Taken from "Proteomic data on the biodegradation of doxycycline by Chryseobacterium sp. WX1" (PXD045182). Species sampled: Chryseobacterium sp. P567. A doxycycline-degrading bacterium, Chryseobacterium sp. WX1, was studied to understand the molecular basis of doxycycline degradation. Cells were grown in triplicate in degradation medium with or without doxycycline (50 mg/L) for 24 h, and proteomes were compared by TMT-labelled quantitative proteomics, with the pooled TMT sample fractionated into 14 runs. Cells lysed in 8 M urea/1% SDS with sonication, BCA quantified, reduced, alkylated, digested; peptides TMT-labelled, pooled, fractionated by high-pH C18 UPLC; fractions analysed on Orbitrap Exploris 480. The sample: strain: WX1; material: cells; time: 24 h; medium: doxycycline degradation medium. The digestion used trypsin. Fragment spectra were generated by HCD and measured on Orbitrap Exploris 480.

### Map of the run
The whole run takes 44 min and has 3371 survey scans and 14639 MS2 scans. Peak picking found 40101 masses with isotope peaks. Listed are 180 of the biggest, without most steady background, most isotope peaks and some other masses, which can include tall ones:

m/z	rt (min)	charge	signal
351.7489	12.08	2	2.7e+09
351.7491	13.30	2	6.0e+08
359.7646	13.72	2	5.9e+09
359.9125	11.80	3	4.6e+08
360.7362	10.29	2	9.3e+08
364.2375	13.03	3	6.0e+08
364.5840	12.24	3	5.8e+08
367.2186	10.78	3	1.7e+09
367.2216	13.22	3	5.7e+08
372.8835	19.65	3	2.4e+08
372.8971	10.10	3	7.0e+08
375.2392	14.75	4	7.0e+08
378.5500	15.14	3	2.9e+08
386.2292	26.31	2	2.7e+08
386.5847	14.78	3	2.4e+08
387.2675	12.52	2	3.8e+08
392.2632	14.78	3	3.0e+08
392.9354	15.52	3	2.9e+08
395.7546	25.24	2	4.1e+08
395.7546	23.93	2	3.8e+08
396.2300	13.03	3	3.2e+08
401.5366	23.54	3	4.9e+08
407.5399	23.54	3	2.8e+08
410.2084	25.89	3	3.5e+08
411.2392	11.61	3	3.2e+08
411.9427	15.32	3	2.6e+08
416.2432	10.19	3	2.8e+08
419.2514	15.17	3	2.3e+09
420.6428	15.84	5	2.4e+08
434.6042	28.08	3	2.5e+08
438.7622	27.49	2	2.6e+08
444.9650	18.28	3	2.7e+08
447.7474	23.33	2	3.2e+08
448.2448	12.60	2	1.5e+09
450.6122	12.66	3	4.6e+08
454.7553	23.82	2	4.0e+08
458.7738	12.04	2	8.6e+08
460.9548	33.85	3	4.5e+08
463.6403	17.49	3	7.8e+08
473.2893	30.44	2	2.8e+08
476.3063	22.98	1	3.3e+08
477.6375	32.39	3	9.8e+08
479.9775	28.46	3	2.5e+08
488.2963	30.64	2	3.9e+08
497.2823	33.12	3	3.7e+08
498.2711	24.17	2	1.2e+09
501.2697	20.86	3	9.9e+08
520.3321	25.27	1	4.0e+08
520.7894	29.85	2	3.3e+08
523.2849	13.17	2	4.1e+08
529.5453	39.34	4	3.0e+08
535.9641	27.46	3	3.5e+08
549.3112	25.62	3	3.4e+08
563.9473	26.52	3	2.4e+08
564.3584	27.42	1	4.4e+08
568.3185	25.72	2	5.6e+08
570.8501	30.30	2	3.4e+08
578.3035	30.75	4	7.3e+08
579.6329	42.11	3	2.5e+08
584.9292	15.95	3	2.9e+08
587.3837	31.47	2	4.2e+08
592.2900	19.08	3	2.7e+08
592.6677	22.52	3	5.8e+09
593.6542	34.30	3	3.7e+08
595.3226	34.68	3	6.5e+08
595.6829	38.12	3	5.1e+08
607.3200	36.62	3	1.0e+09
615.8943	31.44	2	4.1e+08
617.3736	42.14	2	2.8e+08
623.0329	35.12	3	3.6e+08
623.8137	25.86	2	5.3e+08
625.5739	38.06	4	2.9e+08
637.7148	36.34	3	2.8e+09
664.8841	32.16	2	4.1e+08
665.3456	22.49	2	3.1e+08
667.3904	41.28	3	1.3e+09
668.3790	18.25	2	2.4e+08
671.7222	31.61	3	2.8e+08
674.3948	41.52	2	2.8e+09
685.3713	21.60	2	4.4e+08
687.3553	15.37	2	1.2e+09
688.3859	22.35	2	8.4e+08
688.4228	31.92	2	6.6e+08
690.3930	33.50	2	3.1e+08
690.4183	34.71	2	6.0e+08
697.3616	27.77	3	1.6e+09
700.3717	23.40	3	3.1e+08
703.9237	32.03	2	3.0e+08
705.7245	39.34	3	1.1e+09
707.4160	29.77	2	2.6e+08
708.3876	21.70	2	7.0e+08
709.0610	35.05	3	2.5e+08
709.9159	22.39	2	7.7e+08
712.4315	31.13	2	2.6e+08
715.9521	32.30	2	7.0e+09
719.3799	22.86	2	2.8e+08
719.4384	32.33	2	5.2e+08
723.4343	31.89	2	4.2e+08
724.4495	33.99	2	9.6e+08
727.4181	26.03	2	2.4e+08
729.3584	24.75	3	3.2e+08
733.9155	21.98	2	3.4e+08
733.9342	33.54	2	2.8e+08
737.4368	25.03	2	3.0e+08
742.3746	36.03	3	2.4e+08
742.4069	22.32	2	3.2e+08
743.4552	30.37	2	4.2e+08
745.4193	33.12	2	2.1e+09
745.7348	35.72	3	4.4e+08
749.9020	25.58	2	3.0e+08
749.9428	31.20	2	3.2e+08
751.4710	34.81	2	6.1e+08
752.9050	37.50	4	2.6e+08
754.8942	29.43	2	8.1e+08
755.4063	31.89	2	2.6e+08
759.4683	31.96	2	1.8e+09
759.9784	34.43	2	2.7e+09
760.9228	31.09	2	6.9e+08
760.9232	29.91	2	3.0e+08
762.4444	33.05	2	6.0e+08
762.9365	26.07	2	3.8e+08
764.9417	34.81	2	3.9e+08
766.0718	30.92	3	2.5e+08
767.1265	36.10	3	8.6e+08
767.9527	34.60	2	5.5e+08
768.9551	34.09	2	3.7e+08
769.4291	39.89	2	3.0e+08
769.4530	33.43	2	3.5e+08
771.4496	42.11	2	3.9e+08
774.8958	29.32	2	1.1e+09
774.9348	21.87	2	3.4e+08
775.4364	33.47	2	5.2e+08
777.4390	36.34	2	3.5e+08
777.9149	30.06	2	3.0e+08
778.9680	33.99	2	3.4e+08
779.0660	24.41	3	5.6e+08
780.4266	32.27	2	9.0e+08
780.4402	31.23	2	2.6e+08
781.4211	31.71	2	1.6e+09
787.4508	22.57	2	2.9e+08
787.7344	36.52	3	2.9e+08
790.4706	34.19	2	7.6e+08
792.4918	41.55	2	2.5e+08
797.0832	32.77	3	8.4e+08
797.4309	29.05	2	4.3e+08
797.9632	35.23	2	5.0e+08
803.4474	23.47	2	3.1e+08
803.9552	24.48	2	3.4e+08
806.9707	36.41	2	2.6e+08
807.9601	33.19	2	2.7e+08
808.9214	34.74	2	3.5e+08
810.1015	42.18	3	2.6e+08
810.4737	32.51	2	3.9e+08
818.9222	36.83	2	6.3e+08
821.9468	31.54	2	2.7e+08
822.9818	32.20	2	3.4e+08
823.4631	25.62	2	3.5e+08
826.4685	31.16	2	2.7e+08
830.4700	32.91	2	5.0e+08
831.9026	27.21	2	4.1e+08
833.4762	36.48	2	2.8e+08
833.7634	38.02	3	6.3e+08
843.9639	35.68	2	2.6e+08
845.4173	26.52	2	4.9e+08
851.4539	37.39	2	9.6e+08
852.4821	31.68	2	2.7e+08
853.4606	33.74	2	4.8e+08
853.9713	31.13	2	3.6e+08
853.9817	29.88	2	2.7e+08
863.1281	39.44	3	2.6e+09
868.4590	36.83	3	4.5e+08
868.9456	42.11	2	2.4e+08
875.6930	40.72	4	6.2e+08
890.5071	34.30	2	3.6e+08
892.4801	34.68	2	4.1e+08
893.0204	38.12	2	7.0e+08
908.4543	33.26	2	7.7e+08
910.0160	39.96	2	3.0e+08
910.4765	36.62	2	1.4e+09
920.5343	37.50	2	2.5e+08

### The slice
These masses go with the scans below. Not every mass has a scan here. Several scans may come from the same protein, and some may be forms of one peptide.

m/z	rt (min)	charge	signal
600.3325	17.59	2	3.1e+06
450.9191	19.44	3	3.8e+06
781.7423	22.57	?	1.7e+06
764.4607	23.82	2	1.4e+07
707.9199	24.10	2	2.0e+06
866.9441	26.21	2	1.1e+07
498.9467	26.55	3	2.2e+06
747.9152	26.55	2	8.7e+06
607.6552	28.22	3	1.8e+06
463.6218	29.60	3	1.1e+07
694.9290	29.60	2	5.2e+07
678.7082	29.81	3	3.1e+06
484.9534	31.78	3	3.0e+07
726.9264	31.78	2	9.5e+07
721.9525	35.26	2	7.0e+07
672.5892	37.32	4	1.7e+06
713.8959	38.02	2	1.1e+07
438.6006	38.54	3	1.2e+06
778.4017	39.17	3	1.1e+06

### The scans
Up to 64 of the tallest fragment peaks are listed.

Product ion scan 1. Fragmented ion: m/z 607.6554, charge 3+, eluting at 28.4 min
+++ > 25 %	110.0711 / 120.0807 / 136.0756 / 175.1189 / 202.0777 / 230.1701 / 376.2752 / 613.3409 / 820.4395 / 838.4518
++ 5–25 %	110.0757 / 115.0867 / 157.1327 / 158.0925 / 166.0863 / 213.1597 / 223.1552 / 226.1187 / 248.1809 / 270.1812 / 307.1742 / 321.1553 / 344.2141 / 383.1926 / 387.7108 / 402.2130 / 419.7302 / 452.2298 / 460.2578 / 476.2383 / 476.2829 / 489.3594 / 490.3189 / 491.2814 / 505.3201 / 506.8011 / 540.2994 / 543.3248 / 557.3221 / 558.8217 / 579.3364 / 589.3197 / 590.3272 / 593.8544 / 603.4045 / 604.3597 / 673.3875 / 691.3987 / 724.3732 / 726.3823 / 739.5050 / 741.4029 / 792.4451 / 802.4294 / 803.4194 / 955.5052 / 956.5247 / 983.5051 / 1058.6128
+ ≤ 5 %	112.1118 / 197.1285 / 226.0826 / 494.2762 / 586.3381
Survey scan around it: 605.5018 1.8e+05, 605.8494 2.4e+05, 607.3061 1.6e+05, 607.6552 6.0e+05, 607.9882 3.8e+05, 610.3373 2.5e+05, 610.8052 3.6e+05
Ion assignments:
* 175.12 = y1 +R
* 476.28 = y4 +TLS
* 613.34 = y5 +H
* 307.17 = y5^2
* 741.40 = y6 +Q
* 838.45 = y7 +P
* 419.73 = y7^2
* 344.21 = b1 +[TMT6plex]-N
* 491.28 = b2 +F
* 604.36 = b3 +L
* 691.40 = b4 +S
* 820.44 = b5 +Q[Deamidated]
* 983.51 = b6 +Y
* 158.09 = y1-NH3
* 724.37 = y6-NH3
* 673.39 = b4-H2O
* 802.43 = b5-H2O
* 803.42 = b5-NH3
* 792.45 = a5
* 955.51 = a6
* 226.12 = internal-PQ
* 110.07 = imm H
* 120.08 = imm F
* 136.08 = imm Y
* 230.17 = cleaved tag
Proposed peptides:
* [TMT6plex]-NFLSQ[Deamidated]YPQHTLSR - probable
From: Alkaline phosphatase family protein (EU348_18275, A0A411DU18, Chryseobacterium indologenes)

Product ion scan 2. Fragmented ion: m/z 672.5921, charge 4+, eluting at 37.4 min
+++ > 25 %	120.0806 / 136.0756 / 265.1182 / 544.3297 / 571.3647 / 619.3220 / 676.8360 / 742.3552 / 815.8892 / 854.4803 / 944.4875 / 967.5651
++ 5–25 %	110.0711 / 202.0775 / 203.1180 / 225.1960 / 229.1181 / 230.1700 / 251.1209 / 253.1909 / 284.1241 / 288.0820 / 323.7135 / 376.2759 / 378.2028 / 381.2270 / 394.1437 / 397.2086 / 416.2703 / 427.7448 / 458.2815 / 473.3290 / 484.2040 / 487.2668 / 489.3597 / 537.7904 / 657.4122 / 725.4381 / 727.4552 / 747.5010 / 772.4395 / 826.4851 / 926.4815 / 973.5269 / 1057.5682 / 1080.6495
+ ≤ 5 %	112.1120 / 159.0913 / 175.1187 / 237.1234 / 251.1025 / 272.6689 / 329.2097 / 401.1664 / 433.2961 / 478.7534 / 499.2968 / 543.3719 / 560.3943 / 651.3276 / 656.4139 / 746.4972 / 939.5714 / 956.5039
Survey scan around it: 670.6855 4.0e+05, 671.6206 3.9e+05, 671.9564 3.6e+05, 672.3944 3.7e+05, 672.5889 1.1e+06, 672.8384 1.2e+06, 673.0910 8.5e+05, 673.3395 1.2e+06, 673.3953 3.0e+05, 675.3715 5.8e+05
Ion assignments:
* 376.28 = y1 +K[TMT6plex]
* 323.71 = y3^2 +NR
* 381.23 = y4^2 +D
* 973.53 = y6 +PD
* 487.27 = y6^2
* 537.79 = y7^2 +T
* 619.32 = y8^2 +Y
* 676.84 = y9^2 +D
* 742.36 = y10^2 +M
* 815.89 = y11^2 +F
* 416.27 = b2 +[TMT6plex]-SV
* 544.33 = b3 +Q
* 657.41 = b4 +L
* 772.44 = b5 +D
* 944.49 = b7 +GD
* 1057.57 = b8 +I
* 956.50 = y6-NH3
* 478.75 = y6-NH3^2
* 926.48 = b7-H2O
* 229.12 = internal-LD
* 237.12 = internal-YT-CO
* 265.12 = internal-YT
* 288.08 = internal-DGD
* 394.14 = internal-FMD
* 401.17 = internal-LDGD
* 120.08 = imm F
* 136.08 = imm Y
* 230.17 = cleaved tag
Proposed peptides:
* [TMT6plex]-SVQLDGDIFMDYTPDDNRK[TMT6plex] - confident
From: M1 family peptidase (EU348_19955, A0A411DSI4, Chryseobacterium indologenes)

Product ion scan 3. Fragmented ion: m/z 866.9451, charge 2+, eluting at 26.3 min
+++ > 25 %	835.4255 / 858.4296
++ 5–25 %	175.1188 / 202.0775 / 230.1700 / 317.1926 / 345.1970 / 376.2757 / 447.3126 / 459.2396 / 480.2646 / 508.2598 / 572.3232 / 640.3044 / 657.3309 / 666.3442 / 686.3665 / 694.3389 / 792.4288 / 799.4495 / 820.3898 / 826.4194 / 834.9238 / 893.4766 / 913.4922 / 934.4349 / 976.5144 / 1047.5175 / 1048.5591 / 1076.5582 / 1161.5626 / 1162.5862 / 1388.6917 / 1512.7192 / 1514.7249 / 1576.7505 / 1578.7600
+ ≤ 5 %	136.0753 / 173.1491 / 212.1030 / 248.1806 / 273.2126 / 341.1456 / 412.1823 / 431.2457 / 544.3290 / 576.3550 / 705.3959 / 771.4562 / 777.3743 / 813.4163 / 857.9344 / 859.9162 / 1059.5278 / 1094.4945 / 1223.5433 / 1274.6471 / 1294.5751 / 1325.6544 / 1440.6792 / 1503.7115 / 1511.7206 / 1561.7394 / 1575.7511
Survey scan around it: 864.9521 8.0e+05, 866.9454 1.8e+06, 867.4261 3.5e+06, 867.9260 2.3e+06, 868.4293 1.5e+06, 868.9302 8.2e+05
Ion assignments:
* 175.12 = y1 +R
* 317.19 = y3 +AA
* 657.33 = y6 +PNE
* 820.39 = y7 +Y
* 934.43 = y8 +N
* 1047.52 = y9 +L
* 1161.56 = y10 +N
* 1274.65 = y11 +L
* 1388.69 = y12 +N
* 345.20 = b1 +[TMT6plex]-D
* 459.24 = b2 +N
* 572.32 = b3 +L
* 686.37 = b4 +N
* 799.45 = b5 +L
* 913.49 = b6 +N
* 1076.56 = b7 +Y
* 640.30 = y6-NH3
* 1059.53 = b7-NH3
* 431.25 = a2
* 544.33 = a3
* 771.46 = a5
* 1048.56 = a7
* 857.93 = precursor-H2O^2
* 858.43 = precursor-NH3^2
* 341.15 = internal-PNE
* 412.18 = internal-PNEA
* 136.08 = imm Y
* 230.17 = cleaved tag
Proposed peptides:
* [TMT6plex]-DNLNLNYPNEAAR - confident
From: Multifunctional fusion protein (fabZ, A0A411DJN2, Chryseobacterium indologenes)

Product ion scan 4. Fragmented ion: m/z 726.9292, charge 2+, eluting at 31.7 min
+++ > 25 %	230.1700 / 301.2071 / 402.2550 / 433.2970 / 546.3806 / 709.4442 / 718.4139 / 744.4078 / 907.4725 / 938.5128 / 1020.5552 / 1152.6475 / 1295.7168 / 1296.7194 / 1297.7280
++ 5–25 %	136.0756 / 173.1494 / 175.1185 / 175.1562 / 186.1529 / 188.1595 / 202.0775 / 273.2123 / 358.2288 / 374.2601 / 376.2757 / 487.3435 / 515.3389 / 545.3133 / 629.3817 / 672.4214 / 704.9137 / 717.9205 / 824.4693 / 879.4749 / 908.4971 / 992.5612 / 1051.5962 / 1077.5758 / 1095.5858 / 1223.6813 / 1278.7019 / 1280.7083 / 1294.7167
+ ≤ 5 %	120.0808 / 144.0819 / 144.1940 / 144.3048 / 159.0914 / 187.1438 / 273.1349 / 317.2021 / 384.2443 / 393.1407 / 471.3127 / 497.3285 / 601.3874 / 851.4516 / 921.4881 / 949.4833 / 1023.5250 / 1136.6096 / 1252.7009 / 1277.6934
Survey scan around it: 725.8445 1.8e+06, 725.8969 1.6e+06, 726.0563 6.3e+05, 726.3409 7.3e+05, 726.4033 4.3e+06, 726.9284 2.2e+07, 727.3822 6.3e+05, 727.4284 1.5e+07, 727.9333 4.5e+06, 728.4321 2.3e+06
Ion assignments:
* 376.28 = y1 +K[TMT6plex]
* 433.30 = y2 +G
* 546.38 = y3 +L
* 709.44 = y4 +Y
* 824.47 = y5 +D
* 938.51 = y6 +N
* 1051.60 = y7 +I
* 1152.65 = y8 +T
* 301.21 = b1 +[TMT6plex]-A
* 402.26 = b2 +T
* 515.34 = b3 +I
* 629.38 = b4 +N
* 744.41 = b5 +D
* 907.47 = b6 +Y
* 1020.56 = b7 +L
* 1077.58 = b8 +G
* 921.49 = y6-NH3
* 384.24 = b2-H2O
* 497.33 = b3-H2O
* 273.21 = a1
* 374.26 = a2
* 487.34 = a3
* 601.39 = a4
* 879.47 = a6
* 992.56 = a7
* 717.92 = precursor-H2O^2
* 718.41 = precursor-NH3^2
* 393.14 = internal-NDY
* 136.08 = imm Y
* 230.17 = cleaved tag
Proposed peptides:
* [TMT6plex]-ATINDYLGK[TMT6plex] - confident
From: Lipoprotein (EU348_03920, A0A411DJ20, Chryseobacterium indologenes)

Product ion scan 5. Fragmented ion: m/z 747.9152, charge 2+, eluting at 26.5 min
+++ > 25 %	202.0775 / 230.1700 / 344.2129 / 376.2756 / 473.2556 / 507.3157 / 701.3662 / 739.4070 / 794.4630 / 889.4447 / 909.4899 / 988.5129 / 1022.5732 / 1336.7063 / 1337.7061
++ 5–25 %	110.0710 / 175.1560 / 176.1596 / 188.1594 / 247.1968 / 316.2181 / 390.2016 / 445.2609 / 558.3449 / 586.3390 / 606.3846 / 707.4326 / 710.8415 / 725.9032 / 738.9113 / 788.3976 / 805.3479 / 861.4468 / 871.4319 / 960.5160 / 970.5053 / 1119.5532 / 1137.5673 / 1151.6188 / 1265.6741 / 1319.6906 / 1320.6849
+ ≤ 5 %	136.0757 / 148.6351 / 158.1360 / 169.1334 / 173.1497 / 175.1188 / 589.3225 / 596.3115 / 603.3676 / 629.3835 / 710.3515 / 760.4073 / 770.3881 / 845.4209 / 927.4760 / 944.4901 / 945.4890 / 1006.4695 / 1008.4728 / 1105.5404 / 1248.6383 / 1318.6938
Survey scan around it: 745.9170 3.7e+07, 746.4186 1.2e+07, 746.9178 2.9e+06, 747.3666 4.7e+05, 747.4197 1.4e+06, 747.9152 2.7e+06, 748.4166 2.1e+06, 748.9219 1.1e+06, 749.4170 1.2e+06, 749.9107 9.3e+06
Ion assignments:
* 376.28 = y1 +K[TMT6plex]
* 507.32 = y2 +M
* 606.38 = y3 +V
* 707.43 = y4 +T
* 794.46 = y5 +S
* 909.49 = y6 +D
* 1022.57 = y7 +L
* 1151.62 = y8 +E
* 344.21 = b1 +[TMT6plex]-N
* 473.26 = b2 +E
* 586.34 = b3 +L
* 701.37 = b4 +D
* 788.40 = b5 +S
* 889.44 = b6 +T
* 988.51 = b7 +V
* 1119.55 = b8 +M
* 770.39 = b5-H2O
* 871.43 = b6-H2O
* 970.51 = b7-H2O
* 316.22 = a1
* 445.26 = a2
* 558.34 = a3
* 760.41 = a5
* 861.45 = a6
* 960.52 = a7
* 738.91 = precursor-H2O^2
* 739.41 = precursor-NH3^2
* 230.17 = cleaved tag
Proposed peptides:
* [TMT6plex]-NELDSTVMK[TMT6plex] - confident
From: RNA-binding transcriptional accessory protein (EG352_05060, A0AAD0YU47, Chryseobacterium indologenes)

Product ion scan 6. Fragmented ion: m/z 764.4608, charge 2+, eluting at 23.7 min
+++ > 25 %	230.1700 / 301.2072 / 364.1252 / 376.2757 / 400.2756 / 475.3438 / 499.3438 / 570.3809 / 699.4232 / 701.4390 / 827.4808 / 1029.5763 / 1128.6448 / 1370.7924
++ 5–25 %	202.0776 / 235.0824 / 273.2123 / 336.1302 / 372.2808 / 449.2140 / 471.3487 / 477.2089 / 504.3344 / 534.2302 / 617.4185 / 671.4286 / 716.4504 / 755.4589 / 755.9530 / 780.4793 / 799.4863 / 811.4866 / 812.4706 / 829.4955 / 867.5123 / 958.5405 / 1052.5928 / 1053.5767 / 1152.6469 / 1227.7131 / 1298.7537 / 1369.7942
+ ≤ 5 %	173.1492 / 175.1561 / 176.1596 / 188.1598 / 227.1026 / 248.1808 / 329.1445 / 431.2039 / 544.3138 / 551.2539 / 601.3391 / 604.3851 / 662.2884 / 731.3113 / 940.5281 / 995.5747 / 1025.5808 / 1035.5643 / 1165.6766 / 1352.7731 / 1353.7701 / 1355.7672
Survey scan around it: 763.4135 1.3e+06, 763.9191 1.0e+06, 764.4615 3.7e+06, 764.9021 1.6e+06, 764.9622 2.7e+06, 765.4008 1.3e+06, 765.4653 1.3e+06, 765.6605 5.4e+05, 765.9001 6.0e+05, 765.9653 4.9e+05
Ion assignments:
* 376.28 = y1 +K[TMT6plex]
* 475.34 = y2 +V
* 604.39 = y3 +E
* 701.44 = y4 +P
* 829.50 = y5 +Q
* 958.54 = y6 +E
* 1029.58 = y7 +A
* 1128.64 = y8 +V
* 1227.71 = y9 +V
* 301.21 = b1 +[TMT6plex]-A
* 400.28 = b2 +V
* 499.34 = b3 +V
* 570.38 = b4 +A
* 699.42 = b5 +E
* 827.48 = b6 +Q
* 1053.58 = b8 +PE
* 1152.65 = b9 +V
* 811.49 = y5-H2O
* 812.47 = y5-NH3
* 940.53 = y6-H2O
* 1035.56 = b8-H2O
* 273.21 = a1
* 372.28 = a2
* 471.35 = a3
* 671.43 = a5
* 799.49 = a6
* 1025.58 = a8
* 755.46 = precursor-H2O^2
* 755.95 = precursor-NH3^2
* 227.10 = internal-PE
* 329.14 = internal-AEQ
* 230.17 = cleaved tag
Proposed peptides:
* [TMT6plex]-AVVAEQPEVK[TMT6plex] - confident
From: Alkaline phosphatase family protein (EU348_18275, A0A411DU18, Chryseobacterium indologenes)

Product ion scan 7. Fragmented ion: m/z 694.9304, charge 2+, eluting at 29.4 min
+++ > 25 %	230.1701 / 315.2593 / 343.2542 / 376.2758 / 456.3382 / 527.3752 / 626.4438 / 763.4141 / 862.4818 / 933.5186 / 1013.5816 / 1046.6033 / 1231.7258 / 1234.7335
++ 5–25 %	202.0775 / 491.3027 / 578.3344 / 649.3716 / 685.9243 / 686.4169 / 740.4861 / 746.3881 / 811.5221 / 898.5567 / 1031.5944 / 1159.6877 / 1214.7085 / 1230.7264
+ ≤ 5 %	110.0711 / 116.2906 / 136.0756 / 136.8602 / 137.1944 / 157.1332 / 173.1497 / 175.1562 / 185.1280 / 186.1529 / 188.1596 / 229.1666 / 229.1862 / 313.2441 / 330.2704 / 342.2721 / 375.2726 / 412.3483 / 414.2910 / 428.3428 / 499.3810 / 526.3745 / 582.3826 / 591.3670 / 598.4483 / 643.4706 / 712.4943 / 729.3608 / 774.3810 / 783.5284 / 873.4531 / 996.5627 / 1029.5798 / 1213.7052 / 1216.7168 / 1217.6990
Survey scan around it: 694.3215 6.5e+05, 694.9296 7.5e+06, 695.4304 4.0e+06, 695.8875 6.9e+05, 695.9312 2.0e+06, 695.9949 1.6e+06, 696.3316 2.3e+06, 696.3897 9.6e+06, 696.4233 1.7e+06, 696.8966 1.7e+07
Ion assignments:
* 376.28 = y1 +K[TMT6plex]
* 491.30 = y2 +D
* 578.33 = y3 +S
* 649.37 = y4 +A
* 763.41 = y5 +N
* 862.48 = y6 +V
* 933.52 = y7 +A
* 1046.60 = y8 +L
* 343.25 = b1 +[TMT6plex]-I
* 456.34 = b2 +L
* 527.38 = b3 +A
* 626.44 = b4 +V
* 740.49 = b5 +N
* 811.52 = b6 +A
* 898.56 = b7 +S
* 1013.58 = b8 +D
* 746.39 = y5-NH3
* 1029.58 = y8-NH3
* 996.56 = b8-NH3
* 315.26 = a1
* 428.34 = a2
* 499.38 = a3
* 598.45 = a4
* 712.49 = a5
* 783.53 = a6
* 685.92 = precursor-H2O^2
* 686.42 = precursor-NH3^2
* 157.13 = internal-LA-CO
* 185.13 = internal-LA
* 230.17 = cleaved tag
Proposed peptides:
* [TMT6plex]-ILAVNASDK[TMT6plex] - confident
From: a variant or close relative of M20/M25/M40 family metallo-hydrolase (EU348_16010, A0A411DQG1, Chryseobacterium indologenes)

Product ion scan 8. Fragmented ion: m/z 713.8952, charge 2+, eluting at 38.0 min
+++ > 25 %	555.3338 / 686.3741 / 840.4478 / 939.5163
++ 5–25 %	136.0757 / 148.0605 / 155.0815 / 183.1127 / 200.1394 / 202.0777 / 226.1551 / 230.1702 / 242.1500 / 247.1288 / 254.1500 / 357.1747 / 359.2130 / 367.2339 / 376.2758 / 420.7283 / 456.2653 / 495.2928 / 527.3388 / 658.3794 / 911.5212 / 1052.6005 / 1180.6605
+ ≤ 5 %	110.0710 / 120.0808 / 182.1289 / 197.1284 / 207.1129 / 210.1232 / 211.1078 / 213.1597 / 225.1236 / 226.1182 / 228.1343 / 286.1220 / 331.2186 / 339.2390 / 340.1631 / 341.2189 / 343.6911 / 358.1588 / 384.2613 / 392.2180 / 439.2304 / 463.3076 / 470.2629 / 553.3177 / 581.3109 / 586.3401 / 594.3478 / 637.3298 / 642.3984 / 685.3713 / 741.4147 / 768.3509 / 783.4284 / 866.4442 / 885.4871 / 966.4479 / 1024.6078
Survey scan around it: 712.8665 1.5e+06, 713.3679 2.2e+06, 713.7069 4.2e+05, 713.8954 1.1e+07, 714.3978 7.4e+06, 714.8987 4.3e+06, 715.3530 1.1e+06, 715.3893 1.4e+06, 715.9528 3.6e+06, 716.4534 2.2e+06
Ion assignments:
* 148.06 = y1 +E
* 247.13 = y2 +V
* 741.41 = y7
* 359.21 = b1 +[TMT6plex]-E
* 456.27 = b2 +P
* 555.33 = b3 +V
* 686.37 = b4 +M
* 783.43 = b5 +P
* 840.45 = b6 +G
* 939.52 = b7 +V
* 1052.60 = b8 +L
* 1180.66 = b9 +Q
* 357.17 = y3-H2O
* 358.16 = y3-NH3
* 470.26 = y4-H2O
* 331.22 = a1
* 527.34 = a3
* 658.38 = a4
* 911.52 = a7
* 1024.61 = a8
* 155.08 = internal-PG
* 197.13 = internal-PV
* 200.14 = internal-QV-CO
* 213.16 = internal-VL
* 228.13 = internal-QV
* 242.15 = internal-LQ
* 254.15 = internal-PGV
* 286.12 = internal-MPG
* 341.22 = internal-VLQ
* 367.23 = internal-PGVL
* 495.29 = internal-PGVLQ
* 581.31 = internal-PVMPGV
* 230.17 = cleaved tag
Proposed peptides:
* [TMT6plex]-EPVMPGVLQVE - confident
From: Multifunctional fusion protein (fabZ, A0A411DJN2, Chryseobacterium indologenes)

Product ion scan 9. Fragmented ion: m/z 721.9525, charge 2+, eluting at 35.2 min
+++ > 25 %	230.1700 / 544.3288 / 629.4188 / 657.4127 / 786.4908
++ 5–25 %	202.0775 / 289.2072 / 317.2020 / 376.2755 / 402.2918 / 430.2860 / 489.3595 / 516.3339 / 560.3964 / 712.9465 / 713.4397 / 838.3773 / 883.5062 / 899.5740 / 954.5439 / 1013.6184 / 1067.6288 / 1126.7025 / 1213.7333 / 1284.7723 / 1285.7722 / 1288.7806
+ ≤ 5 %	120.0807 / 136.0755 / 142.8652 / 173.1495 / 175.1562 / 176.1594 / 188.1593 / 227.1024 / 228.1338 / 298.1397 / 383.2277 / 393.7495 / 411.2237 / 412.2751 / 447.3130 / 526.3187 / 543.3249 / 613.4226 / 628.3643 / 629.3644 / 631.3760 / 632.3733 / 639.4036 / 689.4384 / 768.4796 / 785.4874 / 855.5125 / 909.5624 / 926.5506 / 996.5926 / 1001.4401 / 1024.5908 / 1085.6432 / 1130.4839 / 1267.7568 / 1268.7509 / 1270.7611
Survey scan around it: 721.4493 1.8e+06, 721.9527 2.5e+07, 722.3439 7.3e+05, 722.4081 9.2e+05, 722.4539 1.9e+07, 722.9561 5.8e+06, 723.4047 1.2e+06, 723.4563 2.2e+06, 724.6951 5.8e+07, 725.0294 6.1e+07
Ion assignments:
* 376.28 = y1 +K[TMT6plex]
* 447.31 = y2 +A
* 560.40 = y3 +L
* 689.44 = y4 +E
* 786.49 = y5 +P
* 393.75 = y5^2
* 899.57 = y6 +L
* 544.33 = b3 +EK[TMT6plex]G
* 657.41 = b4 +L
* 883.51 = b6 +PE
* 996.59 = b7 +L
* 1067.63 = b8 +A
* 430.29 = y2-NH3
* 768.48 = y5-H2O
* 526.32 = b3-H2O
* 639.40 = b4-H2O
* 516.33 = a3
* 629.42 = a4
* 855.51 = a6
* 712.95 = precursor-H2O^2
* 713.44 = precursor-NH3^2
* 227.10 = internal-PE
* 411.22 = internal-PELA
* 230.17 = cleaved tag
Proposed peptides:
* EK[TMT6plex]GLPELAK[TMT6plex] - likely

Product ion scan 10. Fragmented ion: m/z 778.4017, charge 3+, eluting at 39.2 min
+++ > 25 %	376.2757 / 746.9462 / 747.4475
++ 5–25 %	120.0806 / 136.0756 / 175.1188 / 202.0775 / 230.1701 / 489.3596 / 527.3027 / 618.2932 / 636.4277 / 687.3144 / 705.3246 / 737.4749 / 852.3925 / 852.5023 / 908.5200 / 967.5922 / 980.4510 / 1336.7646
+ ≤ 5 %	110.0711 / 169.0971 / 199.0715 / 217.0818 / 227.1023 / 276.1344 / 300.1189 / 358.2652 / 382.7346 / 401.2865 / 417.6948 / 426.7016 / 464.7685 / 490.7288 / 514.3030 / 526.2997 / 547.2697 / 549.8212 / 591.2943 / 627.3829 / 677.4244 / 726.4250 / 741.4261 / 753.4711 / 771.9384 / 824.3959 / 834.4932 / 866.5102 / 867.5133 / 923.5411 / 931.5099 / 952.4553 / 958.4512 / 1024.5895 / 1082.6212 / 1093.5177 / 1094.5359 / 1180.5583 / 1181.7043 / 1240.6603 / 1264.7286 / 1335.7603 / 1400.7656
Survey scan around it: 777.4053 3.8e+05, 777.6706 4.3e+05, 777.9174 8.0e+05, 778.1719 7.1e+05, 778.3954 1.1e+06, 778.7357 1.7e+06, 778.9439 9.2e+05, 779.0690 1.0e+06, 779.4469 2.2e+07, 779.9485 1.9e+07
Ion assignments:
* 376.28 = y1 +K[TMT6plex]
* 489.36 = y2 +L
* 636.43 = y3 +F
* 737.47 = y4 +T
* 852.50 = y5 +D
* 923.54 = y6 +A
* 1024.59 = y7 +T
* 1240.66 = y9 +SE
* 618.29 = b4
* 705.32 = b5 +S
* 852.39 = b6 +F
* 980.45 = b7 +Q
* 1180.56 = b9 +LS
* 358.27 = y1-H2O
* 834.49 = y5-H2O
* 687.31 = b5-H2O
* 824.40 = a6
* 952.46 = a7
* 120.08 = imm F
* 230.17 = cleaved tag
Proposed peptides:
* [TMT6plex]-SGEDSFQLSETADTFLK[TMT6plex] - confident
From: Glycerol acyltransferase (EU348_12800, A0A411DNV2, Chryseobacterium indologenes)

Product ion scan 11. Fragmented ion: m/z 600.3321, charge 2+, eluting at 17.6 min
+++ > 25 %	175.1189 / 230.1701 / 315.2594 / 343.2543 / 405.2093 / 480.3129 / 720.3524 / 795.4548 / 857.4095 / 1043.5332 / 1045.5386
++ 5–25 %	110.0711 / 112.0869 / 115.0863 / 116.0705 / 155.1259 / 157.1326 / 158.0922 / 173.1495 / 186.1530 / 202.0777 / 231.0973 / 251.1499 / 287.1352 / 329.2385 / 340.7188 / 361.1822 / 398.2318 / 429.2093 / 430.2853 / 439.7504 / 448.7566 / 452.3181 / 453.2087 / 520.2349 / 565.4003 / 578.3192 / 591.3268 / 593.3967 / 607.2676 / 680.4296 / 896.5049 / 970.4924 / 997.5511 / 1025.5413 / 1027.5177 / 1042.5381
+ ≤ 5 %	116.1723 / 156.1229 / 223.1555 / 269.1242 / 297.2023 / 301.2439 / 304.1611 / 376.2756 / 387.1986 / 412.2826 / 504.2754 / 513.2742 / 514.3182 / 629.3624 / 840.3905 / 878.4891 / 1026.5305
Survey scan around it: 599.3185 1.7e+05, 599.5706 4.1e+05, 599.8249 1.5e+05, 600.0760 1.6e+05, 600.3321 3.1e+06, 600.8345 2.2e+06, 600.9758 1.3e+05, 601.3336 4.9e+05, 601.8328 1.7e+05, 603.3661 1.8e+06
Ion assignments:
* 175.12 = y1 +R
* 304.16 = y2 +E
* 607.27 = y5 +ESS
* 720.35 = y6 +L
* 857.41 = y7 +H
* 429.21 = y7^2
* 343.25 = b1 +[TMT6plex]-L
* 480.31 = b2 +H
* 593.40 = b3 +L
* 896.50 = b6 +ESS
* 448.76 = b6^2
* 1025.54 = b7 +E
* 513.27 = b7^2
* 158.09 = y1-NH3
* 287.14 = y2-NH3
* 840.39 = y7-NH3
* 878.49 = b6-H2O
* 439.75 = b6-H2O^2
* 504.28 = b7-H2O^2
* 315.26 = a1
* 452.32 = a2
* 565.40 = a3
* 997.55 = a7
* 591.33 = precursor-H2O^2
* 223.16 = internal-HL-CO
* 251.15 = internal-HL
* 110.07 = imm H
* 112.09 = imm R-NH3
* 230.17 = cleaved tag
Proposed peptides:
* [TMT6plex]-LHLESSER - possible
* [TMT6plex]-LHLSESER - unlikely
Two adjacent residues could be the other way round.
From: histidine kinase (AOB46_20025, A0A0N0IUA0, Chryseobacterium indologenes), if the peptide is right

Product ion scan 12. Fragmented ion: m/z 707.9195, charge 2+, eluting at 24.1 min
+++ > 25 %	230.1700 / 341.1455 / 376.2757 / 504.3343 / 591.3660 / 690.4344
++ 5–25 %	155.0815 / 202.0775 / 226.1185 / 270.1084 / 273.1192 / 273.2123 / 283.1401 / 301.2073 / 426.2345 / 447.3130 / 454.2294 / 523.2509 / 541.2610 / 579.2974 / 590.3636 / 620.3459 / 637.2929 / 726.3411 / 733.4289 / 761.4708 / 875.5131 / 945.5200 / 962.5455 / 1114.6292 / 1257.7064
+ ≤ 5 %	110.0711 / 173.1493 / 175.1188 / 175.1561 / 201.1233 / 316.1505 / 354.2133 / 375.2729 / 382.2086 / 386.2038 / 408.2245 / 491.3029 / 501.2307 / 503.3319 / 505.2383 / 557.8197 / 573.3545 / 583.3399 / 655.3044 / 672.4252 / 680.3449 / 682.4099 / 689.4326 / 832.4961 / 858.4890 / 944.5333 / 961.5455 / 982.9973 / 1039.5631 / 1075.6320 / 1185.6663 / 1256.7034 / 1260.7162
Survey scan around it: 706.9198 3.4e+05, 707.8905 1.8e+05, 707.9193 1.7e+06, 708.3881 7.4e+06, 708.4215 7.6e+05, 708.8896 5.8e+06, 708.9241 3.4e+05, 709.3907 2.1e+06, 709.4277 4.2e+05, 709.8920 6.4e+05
Ion assignments:
* 376.28 = y1 +K[TMT6plex]
* 491.30 = y2 +D
* 620.35 = y3 +E
* 733.43 = y4 +I
* 832.50 = y5 +V
* 1114.63 = y8 +PGQ
* 557.82 = y8^2
* 301.21 = b1 +[TMT6plex]-A
* 583.34 = b4 +PGQ
* 682.41 = b5 +V
* 1039.56 = b8 +IED
* 273.21 = a1
* 230.17 = cleaved tag
Proposed peptides:
* [TMT6plex]-APGQVIEDK[TMT6plex] - probable
From: Uncharacterized protein (EG352_15415, A0AAD0YVE1, Chryseobacterium indologenes)

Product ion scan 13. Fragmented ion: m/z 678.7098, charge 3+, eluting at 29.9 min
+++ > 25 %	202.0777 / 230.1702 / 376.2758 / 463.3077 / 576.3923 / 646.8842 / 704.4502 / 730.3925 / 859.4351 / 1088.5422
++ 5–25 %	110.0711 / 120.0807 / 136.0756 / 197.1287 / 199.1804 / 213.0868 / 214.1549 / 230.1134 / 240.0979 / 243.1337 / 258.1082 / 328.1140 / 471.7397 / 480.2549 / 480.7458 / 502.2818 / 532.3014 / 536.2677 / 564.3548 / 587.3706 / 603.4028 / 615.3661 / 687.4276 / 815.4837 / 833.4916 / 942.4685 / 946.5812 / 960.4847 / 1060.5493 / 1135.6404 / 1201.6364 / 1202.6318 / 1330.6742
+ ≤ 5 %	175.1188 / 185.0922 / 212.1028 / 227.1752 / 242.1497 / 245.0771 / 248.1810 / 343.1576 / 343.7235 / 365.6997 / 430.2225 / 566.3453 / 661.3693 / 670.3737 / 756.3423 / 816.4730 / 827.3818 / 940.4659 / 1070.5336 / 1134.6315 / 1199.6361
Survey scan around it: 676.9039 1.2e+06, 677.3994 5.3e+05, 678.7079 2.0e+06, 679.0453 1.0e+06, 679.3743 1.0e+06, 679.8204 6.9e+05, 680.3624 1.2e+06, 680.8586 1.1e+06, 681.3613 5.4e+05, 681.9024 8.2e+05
Ion assignments:
* 376.28 = y1 +K[TMT6plex]
* 463.31 = y2 +S
* 576.39 = y3 +I
* 704.45 = y4 +Q
* 833.49 = y5 +E
* 946.58 = y6 +I
* 502.28 = b3 +[TMT6plex]-TGN
* 615.37 = b4 +L
* 730.39 = b5 +D
* 859.44 = b6 +E
* 960.48 = b7 +T
* 1088.54 = b8 +Q
* 1201.64 = b9 +I
* 1330.67 = b10 +E
* 687.43 = y4-NH3
* 343.72 = y4-H2O^2
* 815.48 = y5-H2O
* 816.47 = y5-NH3
* 942.47 = b7-H2O
* 1070.53 = b8-H2O
* 587.37 = a4
* 1060.55 = a8
* 212.10 = internal-TQ-H2O
* 214.15 = internal-QI-CO
* 230.11 = internal-TQ
* 240.10 = internal-EQ-H2O
* 242.15 = internal-QI
* 243.13 = internal-IE
* 245.08 = internal-DE
* 258.11 = internal-EQ
* 230.17 = cleaved tag
* 1202.63 = b9 13C
Proposed peptides:
* [TMT6plex]-TGNLDETQIEQISK[TMT6plex] - confident
From: RNA-binding transcriptional accessory protein (EG352_05060, A0AAD0YU47, Chryseobacterium indologenes)

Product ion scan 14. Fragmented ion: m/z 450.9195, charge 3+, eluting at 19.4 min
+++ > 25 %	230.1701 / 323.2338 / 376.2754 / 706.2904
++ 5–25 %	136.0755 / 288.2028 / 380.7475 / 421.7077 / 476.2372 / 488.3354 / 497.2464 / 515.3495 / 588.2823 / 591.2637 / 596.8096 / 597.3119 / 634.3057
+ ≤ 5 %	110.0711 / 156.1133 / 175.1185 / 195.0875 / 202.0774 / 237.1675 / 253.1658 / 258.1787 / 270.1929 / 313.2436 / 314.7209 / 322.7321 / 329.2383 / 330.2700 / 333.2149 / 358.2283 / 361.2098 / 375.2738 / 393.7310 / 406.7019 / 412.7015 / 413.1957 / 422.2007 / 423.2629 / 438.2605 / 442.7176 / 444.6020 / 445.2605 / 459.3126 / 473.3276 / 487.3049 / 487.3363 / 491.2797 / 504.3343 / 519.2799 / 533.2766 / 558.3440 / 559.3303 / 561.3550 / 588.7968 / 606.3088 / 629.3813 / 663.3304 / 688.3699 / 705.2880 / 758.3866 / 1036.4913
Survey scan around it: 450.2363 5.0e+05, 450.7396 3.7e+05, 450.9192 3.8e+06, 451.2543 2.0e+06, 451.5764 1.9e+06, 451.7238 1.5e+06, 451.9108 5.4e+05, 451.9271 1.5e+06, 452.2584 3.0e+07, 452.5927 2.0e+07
Ion assignments:
* 376.28 = y1 +K[TMT6plex]
* 323.23 = y3^2 +IR
* 380.75 = y4^2 +D
* 438.26 = y5^2 +D
* 361.21 = b1 +[TMT6plex]-M
* 476.24 = b2 +D
* 591.26 = b3 +D
* 706.29 = b4 +D
* 515.35 = y2-NH3
* 258.18 = y2-NH3^2
* 314.72 = y3-NH3^2
* 333.21 = a1
* 270.19 = internal-IR
* 230.17 = cleaved tag
Proposed peptides:
* [TMT6plex]-MDDDIRK[TMT6plex] - probable
From: Class A beta-lactamase-related serine hydrolase (EU348_03890, A0A411DIZ3, Chryseobacterium indologenes)

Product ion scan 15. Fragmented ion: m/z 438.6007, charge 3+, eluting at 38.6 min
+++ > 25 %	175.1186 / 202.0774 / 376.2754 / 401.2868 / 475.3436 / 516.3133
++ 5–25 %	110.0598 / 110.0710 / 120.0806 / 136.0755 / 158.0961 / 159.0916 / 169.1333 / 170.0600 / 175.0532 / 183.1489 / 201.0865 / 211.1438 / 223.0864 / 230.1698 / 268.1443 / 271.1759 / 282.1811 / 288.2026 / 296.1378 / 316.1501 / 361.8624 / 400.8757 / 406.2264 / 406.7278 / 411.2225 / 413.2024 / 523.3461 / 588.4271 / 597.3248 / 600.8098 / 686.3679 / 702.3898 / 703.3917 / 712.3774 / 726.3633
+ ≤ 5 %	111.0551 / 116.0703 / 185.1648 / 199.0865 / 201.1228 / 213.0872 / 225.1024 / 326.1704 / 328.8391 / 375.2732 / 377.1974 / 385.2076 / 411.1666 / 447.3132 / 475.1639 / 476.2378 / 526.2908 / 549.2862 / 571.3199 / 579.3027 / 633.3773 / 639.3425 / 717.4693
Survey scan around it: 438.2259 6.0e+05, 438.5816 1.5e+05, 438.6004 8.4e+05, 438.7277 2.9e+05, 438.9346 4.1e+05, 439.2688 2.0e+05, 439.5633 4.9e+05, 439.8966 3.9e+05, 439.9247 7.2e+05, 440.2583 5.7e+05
Ion assignments:
* 376.28 = y1 +K[TMT6plex]
* 475.34 = y2 +V
* 588.43 = y3 +L
* 717.47 = y4 +E
* 201.12 = b2 +LS
* 316.15 = b3 +D
* 413.20 = b4 +P
* 526.29 = b5 +L
* 597.32 = b6 +A
* 726.36 = b7 +E
* 385.21 = a4
* 282.18 = internal-PLA
* 326.17 = internal-DPL
* 411.22 = internal-PLAE
* 230.17 = cleaved tag
Proposed peptides:
* LSDPLAELVK[TMT6plex] - confident
From: RNA-binding transcriptional accessory protein (EG352_05060, A0AAD0YU47, Chryseobacterium indologenes)

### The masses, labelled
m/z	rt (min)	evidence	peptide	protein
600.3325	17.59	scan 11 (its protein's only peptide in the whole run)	[TMT6plex]-LHLESSER (uncertain)	histidine kinase (A0A0N0IUA0), if the peptide is right (rests on one peptide)
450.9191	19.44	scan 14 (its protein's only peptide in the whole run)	[TMT6plex]-MDDDIRK[TMT6plex]	Class A beta-lactamase-related serine hydrolase (A0A411DIZ3) (rests on one peptide)
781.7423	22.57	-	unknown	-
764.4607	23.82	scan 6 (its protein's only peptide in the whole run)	[TMT6plex]-AVVAEQPEVK[TMT6plex]	Alkaline phosphatase family protein (A0A411DU18) (rests on one peptide)
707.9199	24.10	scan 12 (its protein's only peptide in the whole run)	[TMT6plex]-APGQVIEDK[TMT6plex]	Uncharacterized protein (A0AAD0YVE1) (rests on one peptide)
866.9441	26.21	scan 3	[TMT6plex]-DNLNLNYPNEAAR	fabZ
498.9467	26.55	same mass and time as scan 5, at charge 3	[TMT6plex]-NELDSTVMK[TMT6plex]	RNA-binding transcriptional accessory protein (A0AAD0YU47)
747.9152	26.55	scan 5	[TMT6plex]-NELDSTVMK[TMT6plex]	RNA-binding transcriptional accessory protein (A0AAD0YU47)
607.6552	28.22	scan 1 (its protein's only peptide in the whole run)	[TMT6plex]-NFLSQ[Deamidated]YPQHTLSR	Alkaline phosphatase family protein (A0A411DU18) (rests on one peptide)
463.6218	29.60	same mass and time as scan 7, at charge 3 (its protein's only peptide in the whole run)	[TMT6plex]-ILAVNASDK[TMT6plex]	a variant or close relative of M20/M25/M40 family metallo-hydrolase (A0A411DQG1) (rests on one peptide)
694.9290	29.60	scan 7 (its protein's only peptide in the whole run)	[TMT6plex]-ILAVNASDK[TMT6plex]	a variant or close relative of M20/M25/M40 family metallo-hydrolase (A0A411DQG1) (rests on one peptide)
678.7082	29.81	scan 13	[TMT6plex]-TGNLDETQIEQISK[TMT6plex]	RNA-binding transcriptional accessory protein (A0AAD0YU47)
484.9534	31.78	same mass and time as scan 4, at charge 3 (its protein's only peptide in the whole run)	[TMT6plex]-ATINDYLGK[TMT6plex]	Lipoprotein (A0A411DJ20) (rests on one peptide)
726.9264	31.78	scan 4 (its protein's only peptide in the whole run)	[TMT6plex]-ATINDYLGK[TMT6plex]	Lipoprotein (A0A411DJ20) (rests on one peptide)
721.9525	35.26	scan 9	EK[TMT6plex]GLPELAK[TMT6plex] (uncertain)	-
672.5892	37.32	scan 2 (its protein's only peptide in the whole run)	[TMT6plex]-SVQLDGDIFMDYTPDDNRK[TMT6plex]	M1 family peptidase (A0A411DSI4) (rests on one peptide)
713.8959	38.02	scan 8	[TMT6plex]-EPVMPGVLQVE	fabZ
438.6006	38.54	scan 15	LSDPLAELVK[TMT6plex]	RNA-binding transcriptional accessory protein (A0AAD0YU47)
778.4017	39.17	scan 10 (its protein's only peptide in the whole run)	[TMT6plex]-SGEDSFQLSETADTFLK[TMT6plex]	Glycerol acyltransferase (A0A411DNV2) (rests on one peptide)

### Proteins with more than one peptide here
- Scans 1 and 6: 2 peptides of Alkaline phosphatase family protein (EU348_18275, A0A411DU18, Chryseobacterium indologenes). These scans cover residues 299-321 of its 692 residues.
- Scans 3 and 8: 2 peptides of Multifunctional fusion protein (fabZ, A0A411DJN2, Chryseobacterium indologenes). These scans cover residues 248-260 and 370-380 of its 465 residues.
- Scans 5, 13 and 15: 3 peptides of RNA-binding transcriptional accessory protein (EG352_05060, A0AAD0YU47, Chryseobacterium indologenes). These scans cover residues 42-55, 436-445 and 467-475 of its 707 residues.